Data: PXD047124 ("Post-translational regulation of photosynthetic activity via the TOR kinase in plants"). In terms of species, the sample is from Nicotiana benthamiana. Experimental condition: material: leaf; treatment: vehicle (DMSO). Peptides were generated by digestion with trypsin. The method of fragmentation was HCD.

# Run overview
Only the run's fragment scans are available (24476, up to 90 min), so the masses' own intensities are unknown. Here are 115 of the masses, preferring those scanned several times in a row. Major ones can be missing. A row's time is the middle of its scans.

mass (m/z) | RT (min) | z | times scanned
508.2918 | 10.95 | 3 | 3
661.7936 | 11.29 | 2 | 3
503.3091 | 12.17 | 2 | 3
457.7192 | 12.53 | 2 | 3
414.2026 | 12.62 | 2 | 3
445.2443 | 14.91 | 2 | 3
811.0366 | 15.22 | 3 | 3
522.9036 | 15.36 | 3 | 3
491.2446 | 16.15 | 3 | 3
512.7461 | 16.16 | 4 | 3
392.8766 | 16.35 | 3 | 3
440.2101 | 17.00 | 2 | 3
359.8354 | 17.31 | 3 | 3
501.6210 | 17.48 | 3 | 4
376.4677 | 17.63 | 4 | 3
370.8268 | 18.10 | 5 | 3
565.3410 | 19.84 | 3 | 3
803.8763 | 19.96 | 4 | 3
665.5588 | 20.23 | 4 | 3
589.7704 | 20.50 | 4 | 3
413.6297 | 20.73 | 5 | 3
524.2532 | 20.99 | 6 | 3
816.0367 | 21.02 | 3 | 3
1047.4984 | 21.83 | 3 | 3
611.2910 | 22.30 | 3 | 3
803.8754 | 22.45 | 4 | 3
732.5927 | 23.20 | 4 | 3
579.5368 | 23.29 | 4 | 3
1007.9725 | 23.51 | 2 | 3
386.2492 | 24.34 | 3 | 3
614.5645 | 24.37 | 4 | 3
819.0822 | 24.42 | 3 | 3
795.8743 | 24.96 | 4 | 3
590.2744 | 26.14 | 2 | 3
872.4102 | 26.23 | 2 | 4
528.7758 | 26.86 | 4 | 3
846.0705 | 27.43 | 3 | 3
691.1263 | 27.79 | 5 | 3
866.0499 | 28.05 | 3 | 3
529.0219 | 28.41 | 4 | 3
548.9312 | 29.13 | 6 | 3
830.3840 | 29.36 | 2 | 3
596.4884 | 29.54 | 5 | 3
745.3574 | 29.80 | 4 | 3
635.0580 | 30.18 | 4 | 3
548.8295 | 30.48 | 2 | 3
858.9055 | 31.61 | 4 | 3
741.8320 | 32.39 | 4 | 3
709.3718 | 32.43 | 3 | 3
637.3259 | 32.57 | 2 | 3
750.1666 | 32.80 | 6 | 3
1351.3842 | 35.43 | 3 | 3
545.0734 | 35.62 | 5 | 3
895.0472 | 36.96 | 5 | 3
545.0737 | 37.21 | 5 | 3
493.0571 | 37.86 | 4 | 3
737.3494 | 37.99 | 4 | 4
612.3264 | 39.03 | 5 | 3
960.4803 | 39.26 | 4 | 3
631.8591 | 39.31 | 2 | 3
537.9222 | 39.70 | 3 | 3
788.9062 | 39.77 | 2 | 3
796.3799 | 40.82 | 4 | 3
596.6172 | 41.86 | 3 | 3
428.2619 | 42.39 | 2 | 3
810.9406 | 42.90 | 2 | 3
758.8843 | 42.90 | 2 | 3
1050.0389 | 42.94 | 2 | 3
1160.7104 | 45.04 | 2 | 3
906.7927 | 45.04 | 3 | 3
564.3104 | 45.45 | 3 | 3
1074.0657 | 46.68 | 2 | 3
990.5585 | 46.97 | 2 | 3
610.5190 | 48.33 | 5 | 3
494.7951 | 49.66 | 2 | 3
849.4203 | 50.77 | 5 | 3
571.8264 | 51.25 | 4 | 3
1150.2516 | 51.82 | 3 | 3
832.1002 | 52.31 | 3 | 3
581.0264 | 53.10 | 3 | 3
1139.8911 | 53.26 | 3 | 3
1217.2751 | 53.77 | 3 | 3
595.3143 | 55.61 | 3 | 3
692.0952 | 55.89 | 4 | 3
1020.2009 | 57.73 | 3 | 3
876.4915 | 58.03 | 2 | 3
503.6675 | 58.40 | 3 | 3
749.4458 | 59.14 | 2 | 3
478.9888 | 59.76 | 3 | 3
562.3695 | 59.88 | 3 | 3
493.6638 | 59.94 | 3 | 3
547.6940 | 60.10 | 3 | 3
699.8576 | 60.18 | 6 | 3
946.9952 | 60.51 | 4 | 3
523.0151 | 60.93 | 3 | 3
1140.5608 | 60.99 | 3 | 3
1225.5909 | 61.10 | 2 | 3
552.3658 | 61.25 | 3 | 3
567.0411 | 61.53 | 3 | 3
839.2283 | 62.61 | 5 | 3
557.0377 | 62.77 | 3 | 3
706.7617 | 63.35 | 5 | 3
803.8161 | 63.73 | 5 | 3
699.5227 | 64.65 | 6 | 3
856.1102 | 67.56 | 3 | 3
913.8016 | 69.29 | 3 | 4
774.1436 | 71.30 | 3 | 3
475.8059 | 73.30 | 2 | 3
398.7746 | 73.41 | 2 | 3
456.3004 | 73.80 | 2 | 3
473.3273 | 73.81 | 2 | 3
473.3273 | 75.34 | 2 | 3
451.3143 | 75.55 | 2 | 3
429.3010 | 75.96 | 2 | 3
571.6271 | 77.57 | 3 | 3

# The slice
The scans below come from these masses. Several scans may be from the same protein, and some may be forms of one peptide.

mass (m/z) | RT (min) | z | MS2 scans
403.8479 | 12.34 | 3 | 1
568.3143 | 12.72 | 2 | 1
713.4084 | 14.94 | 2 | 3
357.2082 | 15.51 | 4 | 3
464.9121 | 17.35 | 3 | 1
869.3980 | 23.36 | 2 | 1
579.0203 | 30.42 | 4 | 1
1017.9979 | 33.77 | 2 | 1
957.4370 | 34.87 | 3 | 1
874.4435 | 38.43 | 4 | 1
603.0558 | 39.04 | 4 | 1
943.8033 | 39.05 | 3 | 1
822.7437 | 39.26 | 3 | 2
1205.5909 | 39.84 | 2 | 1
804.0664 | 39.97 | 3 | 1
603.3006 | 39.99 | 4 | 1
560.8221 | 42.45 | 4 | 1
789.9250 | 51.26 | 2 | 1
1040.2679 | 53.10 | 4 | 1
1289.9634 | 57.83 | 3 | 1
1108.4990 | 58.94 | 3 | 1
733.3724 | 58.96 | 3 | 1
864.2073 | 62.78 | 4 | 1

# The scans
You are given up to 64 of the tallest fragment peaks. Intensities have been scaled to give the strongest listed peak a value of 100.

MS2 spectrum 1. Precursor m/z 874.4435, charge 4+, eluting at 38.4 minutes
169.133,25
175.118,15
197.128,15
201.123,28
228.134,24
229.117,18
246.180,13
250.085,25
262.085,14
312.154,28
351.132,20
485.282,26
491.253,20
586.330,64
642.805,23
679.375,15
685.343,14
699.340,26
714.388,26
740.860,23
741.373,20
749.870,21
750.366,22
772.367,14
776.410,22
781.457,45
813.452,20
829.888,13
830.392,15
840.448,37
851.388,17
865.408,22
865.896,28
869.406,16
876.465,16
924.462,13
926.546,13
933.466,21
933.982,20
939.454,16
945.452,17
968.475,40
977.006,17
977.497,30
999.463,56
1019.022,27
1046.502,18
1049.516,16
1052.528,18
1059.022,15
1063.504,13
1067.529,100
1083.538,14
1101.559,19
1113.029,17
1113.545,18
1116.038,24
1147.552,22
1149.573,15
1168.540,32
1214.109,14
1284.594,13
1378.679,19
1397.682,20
Peak labels:
246.180 → y(2)
840.448 → y(16)²⁺
933.466 → y(18)²⁺
977.006 → y(19)²⁺
1116.038 → y(21)²⁺
1214.109 → y(23)²⁺
229.117 → b(2)
869.406 → b(8)
968.475 → b(9)
1067.529 → b(10)
1378.679 → b(13)
1083.538 → b(31)³⁺
924.462 → y(18)-H2O²⁺
851.388 → b(8)-H2O
1049.516 → b(10)-H2O
201.123 → a(2)
312.154 → internal PVD
Peptide candidates:
* DLLSSDHTVVPVDYSDASSGFDNSTNKGIIIVK via the M+1 peak	90%
Source protein: DNA-directed RNA polymerases II, IV and V subunit 3 (LOC104233993, A0A1U7X4I6, Nicotiana sylvestris)

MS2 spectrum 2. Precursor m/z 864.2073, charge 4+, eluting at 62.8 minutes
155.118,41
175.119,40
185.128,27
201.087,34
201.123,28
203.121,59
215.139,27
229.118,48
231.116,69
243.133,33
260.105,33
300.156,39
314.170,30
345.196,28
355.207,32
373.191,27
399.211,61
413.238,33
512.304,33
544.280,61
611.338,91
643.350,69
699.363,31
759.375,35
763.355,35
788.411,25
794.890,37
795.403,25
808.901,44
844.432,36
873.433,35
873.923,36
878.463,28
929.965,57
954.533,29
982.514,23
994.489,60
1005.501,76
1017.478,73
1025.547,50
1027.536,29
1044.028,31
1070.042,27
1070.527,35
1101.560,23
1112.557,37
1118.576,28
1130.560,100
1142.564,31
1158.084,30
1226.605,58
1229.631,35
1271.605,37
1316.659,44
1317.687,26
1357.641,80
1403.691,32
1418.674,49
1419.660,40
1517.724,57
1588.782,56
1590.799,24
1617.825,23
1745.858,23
Peak labels:
175.119 → y(1)
399.211 → y(3)
788.411 → y(6)
1017.478 → y(8)
1130.560 → y(9)
1229.631 → y(10)
1316.659 → y(11)
1403.691 → y(12)
1517.724 → y(13)
759.375 → y(13)²⁺
808.901 → y(14)²⁺
1745.858 → y(15)
873.433 → y(15)²⁺
929.965 → y(16)²⁺
994.489 → y(17)²⁺
1044.028 → y(18)²⁺
1158.084 → y(20)²⁺
1118.576 → y(30)³⁺
231.116 → b(2)
544.280 → b(5)
643.350 → b(6)
954.533 → b(9)
1112.557 → y(9)-H2O
203.121 → a(2)
185.128 → internal IA
201.087 → internal AE
201.123 → internal IS
215.139 → internal TI
229.118 → internal EV
243.133 → internal EI
300.156 → internal AEV
314.170 → internal IAE
413.238 → internal IAEV
611.338 → internal PTIAID
Peptide candidates:
* VMIAEVPTIAIDLVEIEVNSSVLNDEFISHR via the M+1 peak	99%
Source protein: DNA-directed RNA polymerases II, IV and V subunit 3 (LOC104233993, A0A1U7X4I6, Nicotiana sylvestris)

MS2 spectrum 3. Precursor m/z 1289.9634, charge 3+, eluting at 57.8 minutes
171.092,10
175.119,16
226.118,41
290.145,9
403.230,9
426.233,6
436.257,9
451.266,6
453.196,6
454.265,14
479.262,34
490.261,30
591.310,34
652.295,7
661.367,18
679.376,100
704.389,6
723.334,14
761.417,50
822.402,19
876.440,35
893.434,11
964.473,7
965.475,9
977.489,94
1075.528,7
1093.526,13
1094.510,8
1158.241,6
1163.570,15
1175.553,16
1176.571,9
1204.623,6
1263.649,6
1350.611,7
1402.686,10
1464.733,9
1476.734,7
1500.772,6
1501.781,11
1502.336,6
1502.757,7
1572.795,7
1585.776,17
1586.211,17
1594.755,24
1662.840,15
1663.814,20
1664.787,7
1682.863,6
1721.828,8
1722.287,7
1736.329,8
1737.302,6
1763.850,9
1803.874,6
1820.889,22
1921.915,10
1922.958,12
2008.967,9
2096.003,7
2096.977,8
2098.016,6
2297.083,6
Peak labels:
175.119 → y(1)
290.145 → y(2)
403.230 → y(3)
490.261 → y(4)
591.310 → y(5)
704.389 → y(6)
761.417 → y(7)
876.440 → y(8)
977.489 → y(9)
1163.570 → y(10)
1464.733 → y(13)
1820.889 → y(16)
2008.967 → y(18)
2096.003 → y(19)
1594.755 → y(31)²⁺
426.233 → b(4)
679.376 → b(7)
1500.772 → b(16)
1803.874 → y(16)-NH3
1175.553 → y(22)-NH3²⁺
1585.776 → y(31)-H2O²⁺
1663.814 → y(33)-H2O²⁺
661.367 → b(7)-H2O
226.118 → internal PQ
453.196 → internal PPEE
479.262 → internal PQPGV
1501.781 → b(16) 13C
Peptide candidates:
* VTPQPGVPPEEAGAAVAAESSTGIWTTVWTDGLTSLDR via the M+1 peak	30%
Source protein: a variant or close relative of Ribulose bisphosphate carboxylase large chain (rbcL, Q3C1J4, Nicotiana sylvestris), if the peptide is right

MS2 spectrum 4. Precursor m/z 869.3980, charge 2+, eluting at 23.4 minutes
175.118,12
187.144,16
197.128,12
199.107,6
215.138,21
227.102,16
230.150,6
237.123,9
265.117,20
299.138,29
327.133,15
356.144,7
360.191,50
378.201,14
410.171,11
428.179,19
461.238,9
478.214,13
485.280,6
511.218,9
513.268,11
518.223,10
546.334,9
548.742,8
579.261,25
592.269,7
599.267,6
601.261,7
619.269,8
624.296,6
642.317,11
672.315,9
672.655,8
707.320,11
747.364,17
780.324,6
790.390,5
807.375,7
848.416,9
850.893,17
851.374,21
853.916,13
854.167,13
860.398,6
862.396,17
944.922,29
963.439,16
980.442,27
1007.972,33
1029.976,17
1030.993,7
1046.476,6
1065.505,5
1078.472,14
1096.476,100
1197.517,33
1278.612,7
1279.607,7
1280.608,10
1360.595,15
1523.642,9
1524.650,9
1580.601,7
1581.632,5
Peak labels:
478.214 → y(4)
579.261 → y(5)
707.320 → y(6)
1096.476 → y(9)
548.742 → y(9)²⁺
1197.517 → y(10)
599.267 → y(10)²⁺
1360.595 → y(11)
1523.642 → y(12)
215.138 → b(2)
378.201 → b(3)
642.317 → b(5)
1078.472 → y(9)-H2O
197.128 → b(2)-H2O
360.191 → b(3)-H2O
624.296 → b(5)-H2O
187.144 → a(2)
860.398 → prec-H2O²⁺
199.107 → internal TP
227.102 → internal PE
230.150 → internal TK
237.123 → internal TY-CO
265.117 → internal TY
299.138 → internal YY-CO
327.133 → internal YY
410.171 → internal TYY-H2O
428.179 → internal TYY
518.223 → internal PEYQ
619.269 → internal PEYQT
747.364 → internal PEYQTK
1524.650 → y(12) 13C
Peptide candidates:
* LTYYTPEYQTKDTD	99%
Source protein: Ribulose bisphosphate carboxylase large chain (rbcL, Q3C1J4, Nicotiana sylvestris)

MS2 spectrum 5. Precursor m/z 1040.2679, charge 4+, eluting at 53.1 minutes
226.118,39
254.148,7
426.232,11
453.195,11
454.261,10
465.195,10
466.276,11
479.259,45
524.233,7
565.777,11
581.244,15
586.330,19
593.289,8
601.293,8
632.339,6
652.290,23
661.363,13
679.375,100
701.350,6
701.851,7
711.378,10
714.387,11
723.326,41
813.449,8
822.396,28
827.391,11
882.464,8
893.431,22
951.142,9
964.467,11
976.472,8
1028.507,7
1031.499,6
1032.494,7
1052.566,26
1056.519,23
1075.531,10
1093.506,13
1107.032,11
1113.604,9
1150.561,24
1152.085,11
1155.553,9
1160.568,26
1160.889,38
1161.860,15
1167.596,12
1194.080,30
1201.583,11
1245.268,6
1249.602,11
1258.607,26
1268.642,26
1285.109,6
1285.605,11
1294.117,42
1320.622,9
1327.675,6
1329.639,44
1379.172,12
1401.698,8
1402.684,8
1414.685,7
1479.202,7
Peak labels:
466.276 → y(3)
882.464 → y(7)
1052.566 → y(9)
1167.596 → y(10)
1268.642 → y(11)
1056.519 → y(18)²⁺
1150.561 → y(20)²⁺
1194.080 → y(21)²⁺
1258.607 → y(22)²⁺
1294.117 → y(23)²⁺
1329.639 → y(24)²⁺
1379.172 → y(25)²⁺
1414.685 → y(26)²⁺
1160.568 → y(33)³⁺
426.232 → b(4)
679.375 → b(7)
1401.698 → b(15)
1249.602 → y(22)-H2O²⁺
1285.109 → y(23)-H2O²⁺
1285.605 → y(23)-NH3²⁺
1320.622 → y(24)-H2O²⁺
661.363 → b(7)-H2O
226.118 → internal PQ
254.148 → internal PGV
453.195 → internal PPEE
479.259 → internal PQPGV
524.233 → internal PPEEA
Peptide candidates:
* VTPQPGVPPEEAGAAVAAESSTGIWTTVWTDGLTSLDRYK	90%
Source protein: a variant or close relative of Ribulose bisphosphate carboxylase large chain (rbcL, Q3C1J4, Nicotiana sylvestris)

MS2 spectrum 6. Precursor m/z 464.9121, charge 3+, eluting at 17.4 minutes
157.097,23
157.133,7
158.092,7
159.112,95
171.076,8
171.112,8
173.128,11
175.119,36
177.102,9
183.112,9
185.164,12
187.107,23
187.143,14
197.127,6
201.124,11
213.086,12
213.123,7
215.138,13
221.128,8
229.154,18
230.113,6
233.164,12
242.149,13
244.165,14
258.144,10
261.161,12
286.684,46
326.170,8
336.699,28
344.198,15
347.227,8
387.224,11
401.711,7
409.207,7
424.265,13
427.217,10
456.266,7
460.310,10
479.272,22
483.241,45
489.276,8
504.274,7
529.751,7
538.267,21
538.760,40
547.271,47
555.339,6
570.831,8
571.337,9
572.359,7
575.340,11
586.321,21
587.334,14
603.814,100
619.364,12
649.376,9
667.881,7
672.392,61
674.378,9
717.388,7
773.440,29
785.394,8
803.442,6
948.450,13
Peak labels:
175.119 → y(1)
572.359 → y(4)
286.684 → y(4)²⁺
344.198 → y(5)²⁺
401.711 → y(6)²⁺
483.241 → y(7)²⁺
547.271 → y(8)²⁺
603.814 → y(9)²⁺
187.107 → b(2)
158.092 → y(1)-NH3
555.339 → y(4)-NH3
785.394 → y(6)-NH3
948.450 → y(7)-NH3
538.267 → y(8)-H2O²⁺
538.760 → y(8)-NH3²⁺
159.112 → a(2)
242.149 → internal IQ
Peptide candidates:
* SVIQYDDIRQR	99%
Source protein: Replication factor C subunit 1 (LOC104236918, A0A1U7XHY1, Nicotiana sylvestris)

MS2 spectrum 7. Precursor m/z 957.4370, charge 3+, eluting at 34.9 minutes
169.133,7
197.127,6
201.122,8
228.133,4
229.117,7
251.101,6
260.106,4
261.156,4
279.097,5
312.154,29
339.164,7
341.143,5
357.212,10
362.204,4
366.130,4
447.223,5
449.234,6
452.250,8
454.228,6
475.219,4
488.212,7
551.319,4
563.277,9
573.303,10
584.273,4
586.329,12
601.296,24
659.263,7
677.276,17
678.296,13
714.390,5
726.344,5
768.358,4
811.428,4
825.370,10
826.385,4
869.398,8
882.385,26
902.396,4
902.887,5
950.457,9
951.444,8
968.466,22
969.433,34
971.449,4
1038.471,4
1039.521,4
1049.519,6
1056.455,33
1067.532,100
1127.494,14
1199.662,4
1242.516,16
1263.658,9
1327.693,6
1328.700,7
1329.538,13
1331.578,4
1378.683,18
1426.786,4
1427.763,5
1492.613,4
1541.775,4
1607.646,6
Peak labels:
261.156 → y(2)
362.204 → y(3)
449.234 → y(4)
563.277 → y(5)
678.296 → y(6)
825.370 → y(7)
882.385 → y(8)
969.433 → y(9)
1056.455 → y(10)
1127.494 → y(11)
1242.516 → y(12)
1329.538 → y(13)
1492.613 → y(14)
1607.646 → y(15)
902.396 → y(17)²⁺
229.117 → b(2)
768.358 → b(7)
869.398 → b(8)
968.466 → b(9)
1067.532 → b(10)
1263.658 → b(12)
1378.683 → b(13)
951.444 → b(18)²⁺
950.457 → b(9)-H2O
1049.519 → b(10)-H2O
201.122 → a(2)
169.133 → internal VP-CO
197.127 → internal VP
251.101 → internal YS
279.097 → internal DY
312.154 → internal PVD
366.130 → internal DYS
475.219 → internal PVDY
677.276 → internal PVDYSD
Peptide candidates:
* DLLSSDHTVVPVDYSDASSGFDNSTNK	99%
Source protein: DNA-directed RNA polymerases II, IV and V subunit 3 (LOC104233993, A0A1U7X4I6, Nicotiana sylvestris)

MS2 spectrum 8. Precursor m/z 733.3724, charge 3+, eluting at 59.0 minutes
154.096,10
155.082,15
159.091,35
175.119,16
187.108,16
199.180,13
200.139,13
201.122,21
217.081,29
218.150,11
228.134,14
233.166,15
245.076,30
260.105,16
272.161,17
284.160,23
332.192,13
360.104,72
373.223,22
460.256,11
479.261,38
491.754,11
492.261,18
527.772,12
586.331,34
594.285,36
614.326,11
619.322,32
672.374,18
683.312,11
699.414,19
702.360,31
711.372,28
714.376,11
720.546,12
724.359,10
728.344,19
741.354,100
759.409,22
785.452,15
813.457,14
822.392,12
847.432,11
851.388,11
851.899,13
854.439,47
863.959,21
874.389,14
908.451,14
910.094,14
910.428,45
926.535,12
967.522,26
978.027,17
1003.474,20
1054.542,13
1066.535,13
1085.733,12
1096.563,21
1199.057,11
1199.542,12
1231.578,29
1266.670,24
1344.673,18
Peak labels:
218.150 → y(2)
332.192 → y(3)
479.261 → y(4)
594.285 → y(5)
741.354 → y(6)
854.439 → y(7)
967.522 → y(8)
1096.563 → y(9)
1266.670 → y(11)
245.076 → b(2)
360.104 → b(3)
1003.474 → b(9)
1231.578 → b(11)
1344.673 → b(12)
200.139 → y(2)-H2O
201.122 → y(2)-NH3
217.081 → a(2)
373.223 → internal PFK
460.256 → internal SPFK
672.374 → internal PFKAVE
Peptide candidates:
* DEDISPFKAVELLFDFNAK	99%
Source protein: Replication factor C subunit 1 (LOC104236918, A0A1U7XHY1, Nicotiana sylvestris)

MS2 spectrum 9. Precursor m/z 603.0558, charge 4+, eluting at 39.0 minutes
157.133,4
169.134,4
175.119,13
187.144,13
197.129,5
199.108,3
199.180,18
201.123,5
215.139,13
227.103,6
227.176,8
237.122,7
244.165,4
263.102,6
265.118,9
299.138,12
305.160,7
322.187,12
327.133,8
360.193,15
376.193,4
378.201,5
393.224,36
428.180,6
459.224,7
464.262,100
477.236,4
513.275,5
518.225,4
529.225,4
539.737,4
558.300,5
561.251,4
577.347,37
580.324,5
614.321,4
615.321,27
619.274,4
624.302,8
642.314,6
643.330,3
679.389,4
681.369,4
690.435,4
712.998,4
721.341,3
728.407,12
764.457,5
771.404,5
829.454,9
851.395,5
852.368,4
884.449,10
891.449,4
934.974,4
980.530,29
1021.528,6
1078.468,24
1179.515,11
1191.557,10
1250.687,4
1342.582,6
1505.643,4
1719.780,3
Relative to scan 4, the neutral mass is about 671.41 Da heavier. Recurring here: scan 4's b(2), b(3) and b(5). Shifted by that mass, divided by the ion's charge: that scan's y(9)²⁺ to 884.449 (y(15)²⁺ here), y(10)²⁺ to 934.974 (y(16)²⁺ here).
Peak labels:
175.119 → y(1)
322.187 → y(2)
393.224 → y(3)
464.262 → y(4)
577.347 → y(5)
690.435 → y(6)
1021.528 → y(9)
771.404 → y(13)²⁺
884.449 → y(15)²⁺
934.974 → y(16)²⁺
215.139 → b(2)
378.201 → b(3)
642.314 → b(5)
1719.780 → b(14)
305.160 → y(2)-NH3
197.129 → b(2)-H2O
360.193 → b(3)-H2O
624.302 → b(5)-H2O
187.144 → a(2)
614.321 → a(5)
199.108 → internal TP
199.180 → internal IL-CO
227.103 → internal PE
227.176 → internal IL
237.122 → internal TY-CO
265.118 → internal TY
299.138 → internal YY-CO
327.133 → internal YY
428.180 → internal TYY
518.225 → internal PEYQ
619.274 → internal PEYQT
Peptide candidates:
* LTYYTPEYQTKDTDILAAFR	99%
Source protein: Ribulose bisphosphate carboxylase large chain (rbcL, Q3C1J4, Nicotiana sylvestris)

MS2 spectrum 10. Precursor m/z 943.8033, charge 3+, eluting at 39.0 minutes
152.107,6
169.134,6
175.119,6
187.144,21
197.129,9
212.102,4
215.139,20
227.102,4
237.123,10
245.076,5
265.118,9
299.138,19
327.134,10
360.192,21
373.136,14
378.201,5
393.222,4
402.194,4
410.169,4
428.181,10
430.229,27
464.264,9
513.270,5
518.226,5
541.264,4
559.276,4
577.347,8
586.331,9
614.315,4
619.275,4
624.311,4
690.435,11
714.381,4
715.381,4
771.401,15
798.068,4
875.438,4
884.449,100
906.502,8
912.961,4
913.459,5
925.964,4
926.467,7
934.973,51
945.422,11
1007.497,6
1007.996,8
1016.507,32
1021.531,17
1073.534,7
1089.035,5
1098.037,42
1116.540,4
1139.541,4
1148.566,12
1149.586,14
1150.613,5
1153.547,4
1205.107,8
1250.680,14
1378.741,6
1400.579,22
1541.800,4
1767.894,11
Relative to scan 9, the neutral mass is about 420.19 Da heavier. Shared peaks include that scan's y(3), y(4), y(5), y(6), y(9), y(13)²⁺, y(15)²⁺ and y(16)²⁺.
Peak labels:
175.119 → y(1)
393.222 → y(3)
464.264 → y(4)
577.347 → y(5)
690.435 → y(6)
906.502 → y(8)
1021.531 → y(9)
1250.680 → y(11)
1378.741 → y(12)
1541.800 → y(13)
771.401 → y(13)²⁺
1767.894 → y(15)
884.449 → y(15)²⁺
934.973 → y(16)²⁺
1016.507 → y(17)²⁺
1098.037 → y(18)²⁺
1148.566 → y(19)²⁺
1205.107 → y(20)²⁺
875.438 → y(15)-H2O²⁺
925.964 → y(16)-H2O²⁺
926.467 → y(16)-NH3²⁺
1007.497 → y(17)-H2O²⁺
1007.996 → y(17)-NH3²⁺
1089.035 → y(18)-H2O²⁺
1139.541 → y(19)-H2O²⁺
265.118 → a(2)
187.144 → internal LT-CO
197.129 → internal LT-H2O
215.139 → internal LT
227.102 → internal PE
299.138 → internal YY-CO
327.134 → internal YY
360.192 → internal LTY-H2O
378.201 → internal LTY
410.169 → internal TYY-H2O
428.181 → internal TYY
518.226 → internal PEYQ
541.264 → internal LTYY
619.275 → internal PEYQT
Peptide candidates:
* EYKLTYYTPEYQTKDTDILAAFR	99%
Source protein: Ribulose bisphosphate carboxylase large chain (rbcL, Q3C1J4, Nicotiana sylvestris)

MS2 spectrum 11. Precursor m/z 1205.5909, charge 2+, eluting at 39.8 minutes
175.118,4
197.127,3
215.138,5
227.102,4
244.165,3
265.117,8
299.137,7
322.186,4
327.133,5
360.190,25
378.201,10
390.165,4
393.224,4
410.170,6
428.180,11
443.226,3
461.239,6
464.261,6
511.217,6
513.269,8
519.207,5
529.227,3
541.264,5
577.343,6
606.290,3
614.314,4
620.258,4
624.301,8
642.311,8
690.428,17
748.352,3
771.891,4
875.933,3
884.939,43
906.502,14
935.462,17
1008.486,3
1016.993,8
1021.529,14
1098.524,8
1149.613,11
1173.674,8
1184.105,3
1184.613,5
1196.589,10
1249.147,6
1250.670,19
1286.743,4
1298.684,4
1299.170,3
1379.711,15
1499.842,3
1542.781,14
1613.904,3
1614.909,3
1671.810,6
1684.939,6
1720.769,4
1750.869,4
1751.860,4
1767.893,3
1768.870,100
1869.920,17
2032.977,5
Compared with scan 9, the neutral mass is about 0.97 Da heavier. The peaks in common include scan 9's b(5), y(1), y(2), y(3), y(4), y(5), y(6) and y(9). Moved by the same mass, divided by the ion's charge: that scan's y(13)²⁺ to 771.891, y(15)²⁺ to 884.939, y(16)²⁺ to 935.462.
Peak labels:
175.118 → y(1)
322.186 → y(2)
393.224 → y(3)
464.261 → y(4)
577.343 → y(5)
690.428 → y(6)
906.502 → y(8)
1021.529 → y(9)
1149.613 → y(10)
1250.670 → y(11)
1379.711 → y(12)
1542.781 → y(13)
771.891 → y(13)²⁺
1671.810 → y(14)
1768.870 → y(15)
884.939 → y(15)²⁺
1869.920 → y(16)
935.462 → y(16)²⁺
2032.977 → y(17)
1016.993 → y(17)²⁺
1098.524 → y(18)²⁺
215.138 → b(2)
378.201 → b(3)
541.264 → b(4)
642.311 → b(5)
1750.869 → y(15)-H2O
875.933 → y(15)-H2O²⁺
1008.486 → y(17)-NH3²⁺
197.127 → b(2)-H2O
360.190 → b(3)-H2O
624.301 → b(5)-H2O
513.269 → a(4)
614.314 → a(5)
1196.589 → prec-H2O²⁺
227.102 → internal PE
265.117 → internal TY
299.137 → internal YY-CO
327.133 → internal YY
390.165 → internal PEY
410.170 → internal TYY-H2O
428.180 → internal TYY
519.207 → internal PEYQ(deam)
529.227 → internal TYYT
620.258 → internal PEYQ(deam)T
748.352 → internal PEYQ(deam)TK
1751.860 → y(15)-H2O 13C
Peptide candidates:
* LTYYTPEYQ(deam)TKDTDILAAFR	99%
Source protein: Ribulose bisphosphate carboxylase large chain (rbcL, Q3C1J4, Nicotiana sylvestris)

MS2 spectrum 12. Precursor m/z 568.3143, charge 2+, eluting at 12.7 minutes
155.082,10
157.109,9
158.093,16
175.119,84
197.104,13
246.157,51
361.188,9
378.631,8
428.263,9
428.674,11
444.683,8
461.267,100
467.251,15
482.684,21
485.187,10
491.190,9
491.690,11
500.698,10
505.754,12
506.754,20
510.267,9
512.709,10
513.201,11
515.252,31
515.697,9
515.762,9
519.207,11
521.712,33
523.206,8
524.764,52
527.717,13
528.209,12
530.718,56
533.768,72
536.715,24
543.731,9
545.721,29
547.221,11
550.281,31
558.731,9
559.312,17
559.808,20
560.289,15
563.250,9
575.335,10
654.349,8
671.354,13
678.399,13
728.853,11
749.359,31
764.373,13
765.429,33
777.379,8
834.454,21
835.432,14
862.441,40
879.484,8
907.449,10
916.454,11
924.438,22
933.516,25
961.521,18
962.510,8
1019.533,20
Peak labels:
175.119 → y(1)
678.399 → y(6)
765.429 → y(7)
461.267 → y(8)²⁺
515.252 → b(5)
749.359 → b(7)
862.441 → b(8)
961.521 → b(9)
157.109 → y(1)-H2O
158.093 → y(1)-NH3
1019.533 → y(9)-NH3
510.267 → y(9)-NH3²⁺
834.454 → a(8)
933.516 → a(9)
559.312 → prec-H2O²⁺
559.808 → prec-NH3²⁺
Peptide candidates:
* VDRSGAYIVR	99%
Source protein: S-adenosylmethionine synthase (LOC104223225, A0A1U7W6T8, Nicotiana sylvestris) (or a close relative)

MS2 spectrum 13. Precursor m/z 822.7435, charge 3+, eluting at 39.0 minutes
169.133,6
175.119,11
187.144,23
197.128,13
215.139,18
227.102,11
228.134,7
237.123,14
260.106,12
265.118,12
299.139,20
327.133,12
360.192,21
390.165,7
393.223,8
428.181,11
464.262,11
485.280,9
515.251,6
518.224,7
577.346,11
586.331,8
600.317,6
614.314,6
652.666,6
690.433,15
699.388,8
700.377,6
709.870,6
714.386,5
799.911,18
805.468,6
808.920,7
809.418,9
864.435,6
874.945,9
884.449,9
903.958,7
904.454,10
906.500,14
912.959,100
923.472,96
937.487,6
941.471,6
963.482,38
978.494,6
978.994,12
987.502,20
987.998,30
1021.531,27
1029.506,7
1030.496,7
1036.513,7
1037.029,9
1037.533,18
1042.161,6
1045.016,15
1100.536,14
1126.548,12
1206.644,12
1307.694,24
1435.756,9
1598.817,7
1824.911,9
Compared with scan 9, this peptide measures about 57.01 Da heavier. Recurring here: scan 9's b(2), y(1), y(3), y(4), y(5), y(6) and y(9). Shifted by that mass, divided by the ion's charge: scan 9's y(13)²⁺ to 799.911, y(15)²⁺ to 912.959, y(16)²⁺ to 963.482.
Peak labels:
175.119 → y(1)
393.223 → y(3)
464.262 → y(4)
577.346 → y(5)
690.433 → y(6)
906.500 → y(8)
1021.531 → y(9)
1206.644 → y(10)
1307.694 → y(11)
1435.756 → y(12)
1598.817 → y(13)
799.911 → y(13)²⁺
864.435 → y(14)²⁺
1824.911 → y(15)
912.959 → y(15)²⁺
963.482 → y(16)²⁺
1045.016 → y(17)²⁺
1126.548 → y(18)²⁺
215.139 → b(2)
709.870 → y(12)-NH3²⁺
903.958 → y(15)-H2O²⁺
904.454 → y(15)-NH3²⁺
197.128 → b(2)-H2O
360.192 → b(3)-H2O
187.144 → a(2)
227.102 → internal PE
237.123 → internal TY-CO
265.118 → internal TY
299.139 → internal YY-CO
327.133 → internal YY
390.165 → internal PEY
428.181 → internal TYY
518.224 → internal PEYQ
Peptide candidates:
* LTYYTPEYQTK(cam)DTDILAAFR	90%
Source protein: Ribulose bisphosphate carboxylase large chain (rbcL, Q3C1J4, Nicotiana sylvestris)

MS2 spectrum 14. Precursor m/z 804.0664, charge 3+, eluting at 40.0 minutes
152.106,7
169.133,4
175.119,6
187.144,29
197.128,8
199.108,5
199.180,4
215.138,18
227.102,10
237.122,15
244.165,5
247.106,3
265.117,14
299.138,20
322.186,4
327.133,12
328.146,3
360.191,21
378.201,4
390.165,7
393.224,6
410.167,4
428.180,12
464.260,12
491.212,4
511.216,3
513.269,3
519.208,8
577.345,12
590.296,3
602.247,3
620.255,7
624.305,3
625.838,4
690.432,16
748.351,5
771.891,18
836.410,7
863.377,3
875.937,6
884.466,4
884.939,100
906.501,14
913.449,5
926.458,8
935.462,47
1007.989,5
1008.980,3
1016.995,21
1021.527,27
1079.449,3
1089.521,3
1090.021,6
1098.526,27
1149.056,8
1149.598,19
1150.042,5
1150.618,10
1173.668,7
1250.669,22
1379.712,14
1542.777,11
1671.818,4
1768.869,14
The same neutral mass as scan 11, at another charge and at about the same time. Shared peaks include that scan's y(13), y(13)²⁺, y(14), y(15), y(15)²⁺, y(16)²⁺, y(17)²⁺ and y(18)²⁺.
Peak labels:
175.119 → y(1)
322.186 → y(2)
393.224 → y(3)
464.260 → y(4)
577.345 → y(5)
690.432 → y(6)
906.501 → y(8)
1021.527 → y(9)
1250.669 → y(11)
625.838 → y(11)²⁺
1379.712 → y(12)
1542.777 → y(13)
771.891 → y(13)²⁺
1671.818 → y(14)
836.410 → y(14)²⁺
1768.869 → y(15)
884.939 → y(15)²⁺
935.462 → y(16)²⁺
1016.995 → y(17)²⁺
1098.526 → y(18)²⁺
1149.056 → y(19)²⁺
215.138 → b(2)
378.201 → b(3)
875.937 → y(15)-H2O²⁺
926.458 → y(16)-H2O²⁺
1007.989 → y(17)-H2O²⁺
1089.521 → y(18)-H2O²⁺
1090.021 → y(18)-NH3²⁺
197.128 → b(2)-H2O
360.191 → b(3)-H2O
624.305 → b(5)-H2O
187.144 → a(2)
199.108 → internal TP
227.102 → internal PE
237.122 → internal TY-CO
247.106 → internal TY-H2O
265.117 → internal TY
299.138 → internal YY-CO
327.133 → internal YY
390.165 → internal PEY
410.167 → internal TYY-H2O
428.180 → internal TYY
491.212 → internal YTPE
519.208 → internal PEYQ(deam)
620.255 → internal PEYQ(deam)T
748.351 → internal PEYQ(deam)TK
Peptide candidates:
* LTYYTPEYQ(deam)TKDTDILAAFR	99%
Source protein: Ribulose bisphosphate carboxylase large chain (rbcL, Q3C1J4, Nicotiana sylvestris)

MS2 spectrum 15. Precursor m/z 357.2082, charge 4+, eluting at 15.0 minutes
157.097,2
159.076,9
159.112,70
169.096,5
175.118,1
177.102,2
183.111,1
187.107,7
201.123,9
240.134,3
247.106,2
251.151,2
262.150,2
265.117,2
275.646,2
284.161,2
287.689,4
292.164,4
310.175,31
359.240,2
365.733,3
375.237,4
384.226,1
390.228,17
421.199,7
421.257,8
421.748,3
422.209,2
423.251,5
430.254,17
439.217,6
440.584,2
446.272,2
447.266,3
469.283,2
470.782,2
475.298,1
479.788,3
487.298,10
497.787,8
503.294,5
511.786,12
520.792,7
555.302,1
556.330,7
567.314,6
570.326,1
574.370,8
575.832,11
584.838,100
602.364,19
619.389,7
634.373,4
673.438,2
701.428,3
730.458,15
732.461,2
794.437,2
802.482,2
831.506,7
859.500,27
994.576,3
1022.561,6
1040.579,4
Peak labels:
310.175 → y(2)
439.217 → y(3)
567.314 → y(4)
284.161 → y(4)²⁺
794.437 → y(7)
556.330 → y(9)²⁺
584.838 → y(10)²⁺
390.228 → y(10)³⁺
634.373 → y(11)²⁺
423.251 → y(11)³⁺
159.076 → b(2)
859.500 → b(9)
430.254 → b(9)²⁺
292.164 → y(2)-H2O
275.646 → y(4)-NH3²⁺
575.832 → y(10)-H2O²⁺
240.134 → b(3)-H2O
831.506 → a(9)
157.097 → internal VG
159.112 → internal SV-CO
169.096 → internal SV-H2O
187.107 → internal SV
375.237 → internal GFK(me3)
446.272 → internal GFK(me3)A
Peptide candidates:
* ASVGFK(me3)AGVKEYK	85%
Source protein: Ribulose bisphosphate carboxylase large chain (rbcL, Q3C1J4, Nicotiana sylvestris)

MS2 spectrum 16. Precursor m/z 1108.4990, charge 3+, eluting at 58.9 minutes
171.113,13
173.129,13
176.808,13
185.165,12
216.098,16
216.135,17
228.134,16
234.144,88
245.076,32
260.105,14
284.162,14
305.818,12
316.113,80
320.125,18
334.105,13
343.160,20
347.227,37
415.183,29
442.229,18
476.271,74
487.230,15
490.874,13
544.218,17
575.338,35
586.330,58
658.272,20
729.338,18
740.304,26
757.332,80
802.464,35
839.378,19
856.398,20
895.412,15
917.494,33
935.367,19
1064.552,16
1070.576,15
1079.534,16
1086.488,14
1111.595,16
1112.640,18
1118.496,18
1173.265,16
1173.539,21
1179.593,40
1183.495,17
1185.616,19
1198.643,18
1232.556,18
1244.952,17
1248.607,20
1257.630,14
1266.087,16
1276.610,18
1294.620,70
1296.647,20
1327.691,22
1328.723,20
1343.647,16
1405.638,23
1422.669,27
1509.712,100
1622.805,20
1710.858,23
Peak labels:
234.144 → y(2)
347.227 → y(3)
476.271 → y(4)
575.338 → y(5)
802.464 → y(7)
917.494 → y(8)
1064.552 → y(9)
1179.593 → y(10)
1294.620 → y(11)
1422.669 → y(12)
1509.712 → y(13)
1622.805 → y(14)
245.076 → b(2)
316.113 → b(3)
415.183 → b(4)
544.218 → b(5)
658.272 → b(6)
757.332 → b(7)
856.398 → b(8)
1118.496 → b(10)
216.135 → y(2)-H2O
1276.610 → y(11)-H2O
1405.638 → y(12)-NH3
740.304 → b(7)-NH3
839.378 → b(8)-NH3
729.338 → a(7)
171.113 → internal AV
216.098 → internal SQ
228.134 → internal NI
334.105 → internal MDS
343.160 → internal VEN
442.229 → internal VENV
Peptide candidates:
* DEAVENVVDFMDSYSISQDDFDNIVEISK	99%
Source protein: Replication factor C subunit 1 (LOC104236918, A0A1U7XHY1, Nicotiana sylvestris)

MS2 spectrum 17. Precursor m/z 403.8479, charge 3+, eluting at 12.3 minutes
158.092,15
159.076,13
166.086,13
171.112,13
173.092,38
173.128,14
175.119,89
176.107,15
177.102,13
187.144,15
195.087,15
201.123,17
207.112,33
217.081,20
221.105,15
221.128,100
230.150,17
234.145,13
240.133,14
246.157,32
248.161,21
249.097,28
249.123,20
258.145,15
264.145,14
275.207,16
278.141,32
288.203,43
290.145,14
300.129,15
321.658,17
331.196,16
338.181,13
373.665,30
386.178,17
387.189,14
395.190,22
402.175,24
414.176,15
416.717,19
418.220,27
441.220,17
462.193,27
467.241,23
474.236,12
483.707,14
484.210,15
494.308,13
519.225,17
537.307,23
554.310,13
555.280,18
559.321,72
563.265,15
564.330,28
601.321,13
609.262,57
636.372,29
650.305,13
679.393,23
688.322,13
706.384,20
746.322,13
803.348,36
Peak labels:
462.193 → y(4)
609.262 → y(5)
746.322 → y(6)
373.665 → y(6)²⁺
803.348 → y(7)
402.175 → y(7)²⁺
483.707 → y(8)²⁺
519.225 → y(9)²⁺
173.092 → b(2)
484.210 → y(8)²⁺ 13C
Peptide candidates:
* TAAYGHFGRDD	99%
Source protein: S-adenosylmethionine synthase (LOC104223225, A0A1U7W6T8, Nicotiana sylvestris)

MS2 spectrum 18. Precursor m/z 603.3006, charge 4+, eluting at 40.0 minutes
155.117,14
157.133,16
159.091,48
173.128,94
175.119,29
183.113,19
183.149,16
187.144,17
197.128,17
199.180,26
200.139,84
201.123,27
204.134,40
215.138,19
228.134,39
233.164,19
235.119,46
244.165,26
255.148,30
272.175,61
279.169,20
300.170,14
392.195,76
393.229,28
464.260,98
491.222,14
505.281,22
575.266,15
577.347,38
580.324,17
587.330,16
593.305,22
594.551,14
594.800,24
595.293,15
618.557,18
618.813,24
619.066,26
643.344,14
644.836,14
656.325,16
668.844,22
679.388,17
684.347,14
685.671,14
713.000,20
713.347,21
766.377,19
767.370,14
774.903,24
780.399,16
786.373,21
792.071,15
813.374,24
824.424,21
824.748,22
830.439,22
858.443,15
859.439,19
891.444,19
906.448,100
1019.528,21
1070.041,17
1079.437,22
The same neutral mass as scan 14, in a different charge state and at about the same time. The peaks in common include scan 14's b(2), y(1), y(3), y(4) and y(5).
Peak labels:
175.119 → y(1)
393.229 → y(3)
464.260 → y(4)
577.347 → y(5)
766.377 → y(19)³⁺
215.138 → b(2)
197.128 → b(2)-H2O
187.144 → a(2)
Peptide candidates:
* LTYYTPEYQ(deam)TKDTDILAAFR	55%
* LTYYTPEYQTKDTDILAAFR via the M+1 peak	15%
Deamidation and a 13C precursor both add about 1 Da.
Source protein: Ribulose bisphosphate carboxylase large chain (rbcL, Q3C1J4, Nicotiana sylvestris), if the peptide is right

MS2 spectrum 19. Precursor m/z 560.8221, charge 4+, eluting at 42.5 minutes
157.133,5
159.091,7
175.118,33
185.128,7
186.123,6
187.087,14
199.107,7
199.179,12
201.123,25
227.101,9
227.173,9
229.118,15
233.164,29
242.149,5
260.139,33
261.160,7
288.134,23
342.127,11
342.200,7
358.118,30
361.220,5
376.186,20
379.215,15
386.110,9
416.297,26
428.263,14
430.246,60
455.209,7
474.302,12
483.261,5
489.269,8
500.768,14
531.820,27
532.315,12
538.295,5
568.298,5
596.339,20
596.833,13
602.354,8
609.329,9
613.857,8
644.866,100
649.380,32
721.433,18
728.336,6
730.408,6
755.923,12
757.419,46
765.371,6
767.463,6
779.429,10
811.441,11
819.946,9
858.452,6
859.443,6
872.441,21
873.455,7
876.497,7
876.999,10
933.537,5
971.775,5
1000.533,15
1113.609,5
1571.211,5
Peak labels:
416.297 → y(3)
757.419 → y(6)
379.215 → y(6)²⁺
872.441 → y(7)
1000.533 → y(8)
500.768 → y(8)²⁺
1113.609 → y(9)
613.857 → y(10)²⁺
649.380 → y(11)²⁺
755.923 → y(13)²⁺
819.946 → y(14)²⁺
876.497 → y(15)²⁺
261.160 → b(2)
376.186 → b(3)
489.269 → b(4)
602.354 → b(5)
730.408 → b(6)
811.441 → y(14)-NH3²⁺
233.164 → a(2)
342.127 → internal DPE
342.200 → internal DLL
455.209 → internal PEDL
876.999 → y(15)²⁺ 13C
Peptide candidates:
* LFDLLQNVALIKDPEDLRK	99%
Source protein: 4-alpha-glucanotransferase DPE2-like isoform X1 (LOC107811953, A0AC58TRA7, Nicotiana tabacum)

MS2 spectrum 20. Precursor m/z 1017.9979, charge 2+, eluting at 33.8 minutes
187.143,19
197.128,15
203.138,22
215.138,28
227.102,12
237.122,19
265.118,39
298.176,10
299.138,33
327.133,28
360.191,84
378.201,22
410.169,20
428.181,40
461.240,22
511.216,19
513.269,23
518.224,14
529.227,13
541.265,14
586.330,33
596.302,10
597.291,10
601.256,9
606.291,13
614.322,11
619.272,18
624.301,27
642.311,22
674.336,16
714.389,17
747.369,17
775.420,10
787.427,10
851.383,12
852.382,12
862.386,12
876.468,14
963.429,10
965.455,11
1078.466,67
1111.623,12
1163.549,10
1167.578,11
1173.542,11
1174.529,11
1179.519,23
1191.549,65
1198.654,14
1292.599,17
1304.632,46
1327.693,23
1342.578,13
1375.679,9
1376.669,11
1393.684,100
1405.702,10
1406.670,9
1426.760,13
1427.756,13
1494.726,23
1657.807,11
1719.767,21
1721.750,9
Against scan 4, this peptide measures about 297.20 Da heavier. Shared peaks include that scan's b(2), b(3) and b(5). Moved by the same mass: that scan's y(4) to 775.420 (y(7) here), y(5) to 876.468 (y(8) here), y(9) to 1393.684 (y(12) here), y(10) to 1494.726 (y(13) here), y(11) to 1657.807 (y(14) here).
Peak labels:
203.138 → y(2)
775.420 → y(7)
876.468 → y(8)
1167.578 → y(10)
1393.684 → y(12)
1494.726 → y(13)
1657.807 → y(14)
215.138 → b(2)
378.201 → b(3)
541.265 → b(4)
642.311 → b(5)
1719.767 → b(14)
1375.679 → y(12)-H2O
197.128 → b(2)-H2O
360.191 → b(3)-H2O
624.301 → b(5)-H2O
851.383 → b(14)-H2O²⁺
187.143 → a(2)
513.269 → a(4)
410.169 → internal TYY-H2O
428.181 → internal TYY
518.224 → internal PEYQ
529.227 → internal TYYT
619.272 → internal PEYQT
747.369 → internal PEYQTK
Peptide candidates:
* LTYYTPEYQTKDTDILA	99%
Source protein: Ribulose bisphosphate carboxylase large chain (rbcL, Q3C1J4, Nicotiana sylvestris)

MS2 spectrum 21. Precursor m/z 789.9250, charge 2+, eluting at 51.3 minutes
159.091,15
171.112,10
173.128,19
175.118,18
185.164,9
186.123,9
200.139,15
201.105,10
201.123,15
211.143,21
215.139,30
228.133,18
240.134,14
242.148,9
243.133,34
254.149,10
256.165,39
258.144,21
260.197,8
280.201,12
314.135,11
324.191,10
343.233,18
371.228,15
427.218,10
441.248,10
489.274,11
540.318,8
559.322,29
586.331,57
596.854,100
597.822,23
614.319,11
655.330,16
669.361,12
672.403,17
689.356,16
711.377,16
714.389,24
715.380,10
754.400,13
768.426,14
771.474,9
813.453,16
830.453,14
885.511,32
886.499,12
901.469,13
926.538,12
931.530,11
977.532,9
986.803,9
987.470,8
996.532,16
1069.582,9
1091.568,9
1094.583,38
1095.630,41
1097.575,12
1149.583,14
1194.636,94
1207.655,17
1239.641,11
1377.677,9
Peak labels:
441.248 → y(3)
540.318 → y(4)
669.361 → y(5)
768.426 → y(6)
996.532 → y(8)
1097.575 → y(9)
1194.636 → y(10)
597.822 → y(10)²⁺
754.400 → y(13)²⁺
256.165 → b(3)
314.135 → internal PTD
427.218 → internal PTDL
655.330 → internal PTDLVE
Peptide candidates:
* AALEPTDLVEVFFK	99%
Source protein: isoleucine--tRNA ligase (LOC104211948, A0A1U7VC65, Nicotiana sylvestris)

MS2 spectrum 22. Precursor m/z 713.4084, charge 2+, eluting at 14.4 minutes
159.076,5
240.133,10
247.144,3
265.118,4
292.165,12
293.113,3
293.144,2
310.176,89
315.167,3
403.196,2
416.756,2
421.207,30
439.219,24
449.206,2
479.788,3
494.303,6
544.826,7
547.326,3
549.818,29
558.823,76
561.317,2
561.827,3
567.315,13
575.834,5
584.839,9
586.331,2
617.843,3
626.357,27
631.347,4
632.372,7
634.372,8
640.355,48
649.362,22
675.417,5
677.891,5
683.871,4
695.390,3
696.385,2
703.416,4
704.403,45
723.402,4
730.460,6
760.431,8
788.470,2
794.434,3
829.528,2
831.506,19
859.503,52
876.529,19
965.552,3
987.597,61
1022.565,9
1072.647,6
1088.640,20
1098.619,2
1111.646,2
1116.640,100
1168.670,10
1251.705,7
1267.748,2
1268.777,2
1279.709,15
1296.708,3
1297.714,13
Same neutral mass as scan 15, in a different charge state. Recurring here: that scan's b(2), b(9), y(2), y(3), y(4), y(7), y(10)²⁺ and y(11)²⁺.
Peak labels:
310.176 → y(2)
439.219 → y(3)
567.315 → y(4)
723.402 → y(6)
794.434 → y(7)
1111.646 → y(9)
1168.670 → y(10)
584.839 → y(10)²⁺
1267.748 → y(11)
634.372 → y(11)²⁺
677.891 → y(12)²⁺
159.076 → b(2)
315.167 → b(4)
632.372 → b(6)
703.416 → b(7)
760.431 → b(8)
859.503 → b(9)
987.597 → b(10)
494.303 → b(10)²⁺
1116.640 → b(11)
558.823 → b(11)²⁺
1279.709 → b(12)
640.355 → b(12)²⁺
292.165 → y(2)-H2O
421.207 → y(3)-H2O
547.326 → y(9)-H2O²⁺
575.834 → y(10)-H2O²⁺
240.133 → b(3)-H2O
1098.619 → b(11)-H2O
549.818 → b(11)-H2O²⁺
631.347 → b(12)-H2O²⁺
675.417 → a(7)
831.506 → a(9)
1088.640 → a(11)
1251.705 → a(12)
704.403 → prec-H2O²⁺
265.118 → internal EY-CO
293.113 → internal EY
Peptide candidates:
* ASVGFK(me3)AGVKEYK	90%
Source protein: Ribulose bisphosphate carboxylase large chain (rbcL, Q3C1J4, Nicotiana sylvestris)

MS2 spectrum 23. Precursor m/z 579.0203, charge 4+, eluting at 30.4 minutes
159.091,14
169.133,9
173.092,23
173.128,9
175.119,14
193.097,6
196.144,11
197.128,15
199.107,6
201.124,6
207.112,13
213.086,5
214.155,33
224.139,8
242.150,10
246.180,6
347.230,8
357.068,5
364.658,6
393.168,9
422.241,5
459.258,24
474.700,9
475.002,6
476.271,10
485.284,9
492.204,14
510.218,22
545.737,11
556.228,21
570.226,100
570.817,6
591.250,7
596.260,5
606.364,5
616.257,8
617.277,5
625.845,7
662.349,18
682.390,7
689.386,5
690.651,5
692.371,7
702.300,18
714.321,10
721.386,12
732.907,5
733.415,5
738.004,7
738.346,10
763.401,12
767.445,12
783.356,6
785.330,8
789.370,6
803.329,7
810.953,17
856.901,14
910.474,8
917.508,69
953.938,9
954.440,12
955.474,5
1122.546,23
Peak labels:
246.180 → y(2)
347.230 → y(3)
476.271 → y(4)
662.349 → y(5)
763.401 → y(6)
910.474 → y(7)
1122.546 → y(9)
783.356 → y(13)²⁺
856.901 → y(14)²⁺
617.277 → y(15)³⁺
953.938 → y(16)²⁺
690.651 → y(17)³⁺
714.321 → y(18)³⁺
738.004 → y(19)³⁺
173.092 → b(2)
596.260 → b(11)²⁺
702.300 → b(13)²⁺
159.091 → Imm-W
954.440 → y(16)²⁺ 13C
Peptide candidates:
* TAAYGHFGRDDPDFTWETVK	99%
Source protein: a variant or close relative of S-adenosylmethionine synthase (LOC104223225, A0A1U7W6T8, Nicotiana sylvestris)

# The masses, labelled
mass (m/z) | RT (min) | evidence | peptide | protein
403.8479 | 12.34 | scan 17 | TAAYGHFGRDD | S-adenosylmethionine synthase (A0A1U7W6T8)
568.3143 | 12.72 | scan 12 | VDRSGAYIVR | S-adenosylmethionine synthase (A0A1U7W6T8) (or a close relative)
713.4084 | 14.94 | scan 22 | ASVGFK(me3)AGVKEYK | rbcL
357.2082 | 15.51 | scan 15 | ASVGFK(me3)AGVKEYK | rbcL
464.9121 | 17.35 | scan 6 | SVIQYDDIRQR | Replication factor C subunit 1 (A0A1U7XHY1)
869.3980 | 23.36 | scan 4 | LTYYTPEYQTKDTD | rbcL
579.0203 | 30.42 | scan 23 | TAAYGHFGRDDPDFTWETVK | a variant or close relative of S-adenosylmethionine synthase (A0A1U7W6T8)
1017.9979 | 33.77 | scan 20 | LTYYTPEYQTKDTDILA | rbcL
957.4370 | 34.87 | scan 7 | DLLSSDHTVVPVDYSDASSGFDNSTNK | DNA-directed RNA polymerases II, IV and V subunit 3 (A0A1U7X4I6)
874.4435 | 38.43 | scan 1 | DLLSSDHTVVPVDYSDASSGFDNSTNKGIIIVK via the M+1 peak | DNA-directed RNA polymerases II, IV and V subunit 3 (A0A1U7X4I6)
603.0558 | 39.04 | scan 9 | LTYYTPEYQTKDTDILAAFR | rbcL
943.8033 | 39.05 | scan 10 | EYKLTYYTPEYQTKDTDILAAFR | rbcL
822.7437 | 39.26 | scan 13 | LTYYTPEYQTK(cam)DTDILAAFR | rbcL
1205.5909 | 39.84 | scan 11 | LTYYTPEYQ(deam)TKDTDILAAFR | rbcL
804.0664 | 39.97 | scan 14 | LTYYTPEYQ(deam)TKDTDILAAFR | rbcL
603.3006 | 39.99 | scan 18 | LTYYTPEYQ(deam)TKDTDILAAFR (uncertain) | rbcL, if the peptide is right
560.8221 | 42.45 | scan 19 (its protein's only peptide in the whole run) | LFDLLQNVALIKDPEDLRK | 4-alpha-glucanotransferase DPE2-like isoform X1 (A0AC58TRA7) (rests on one peptide)
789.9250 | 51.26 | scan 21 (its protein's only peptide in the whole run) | AALEPTDLVEVFFK | isoleucine--tRNA ligase (A0A1U7VC65) (rests on one peptide)
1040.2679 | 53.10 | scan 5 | VTPQPGVPPEEAGAAVAAESSTGIWTTVWTDGLTSLDRYK | a variant or close relative of rbcL
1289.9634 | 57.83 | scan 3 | VTPQPGVPPEEAGAAVAAESSTGIWTTVWTDGLTSLDR via the M+1 peak (only a guess) | a variant or close relative of rbcL, if the peptide is right
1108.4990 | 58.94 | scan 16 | DEAVENVVDFMDSYSISQDDFDNIVEISK | Replication factor C subunit 1 (A0A1U7XHY1)
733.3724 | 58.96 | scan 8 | DEDISPFKAVELLFDFNAK | Replication factor C subunit 1 (A0A1U7XHY1)
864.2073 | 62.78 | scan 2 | VMIAEVPTIAIDLVEIEVNSSVLNDEFISHR via the M+1 peak | DNA-directed RNA polymerases II, IV and V subunit 3 (A0A1U7X4I6)

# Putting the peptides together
- Scans 1, 2 and 7: 3 peptides of DNA-directed RNA polymerases II, IV and V subunit 3 (LOC104233993, A0A1U7X4I6, Nicotiana sylvestris). These scans cover residues 40-70 and 124-156 of its 318 residues.
- Scans 4, 5, 9, 10, 11, 13, 14, 15, 20 and 22: 6 peptides of Ribulose bisphosphate carboxylase large chain (rbcL, Q3C1J4, Nicotiana sylvestris) or of its close relatives. Scans 3 and 18 may belong here too.
- Scans 6, 8 and 16: 3 peptides of Replication factor C subunit 1 (LOC104236918, A0A1U7XHY1, Nicotiana sylvestris). These scans cover residues 621-631, 638-656 and 820-848 of its 998 residues.
- Scans 12, 17 and 23: 3 peptides of S-adenosylmethionine synthase (LOC104223225, A0A1U7W6T8, Nicotiana sylvestris) or of its close relatives.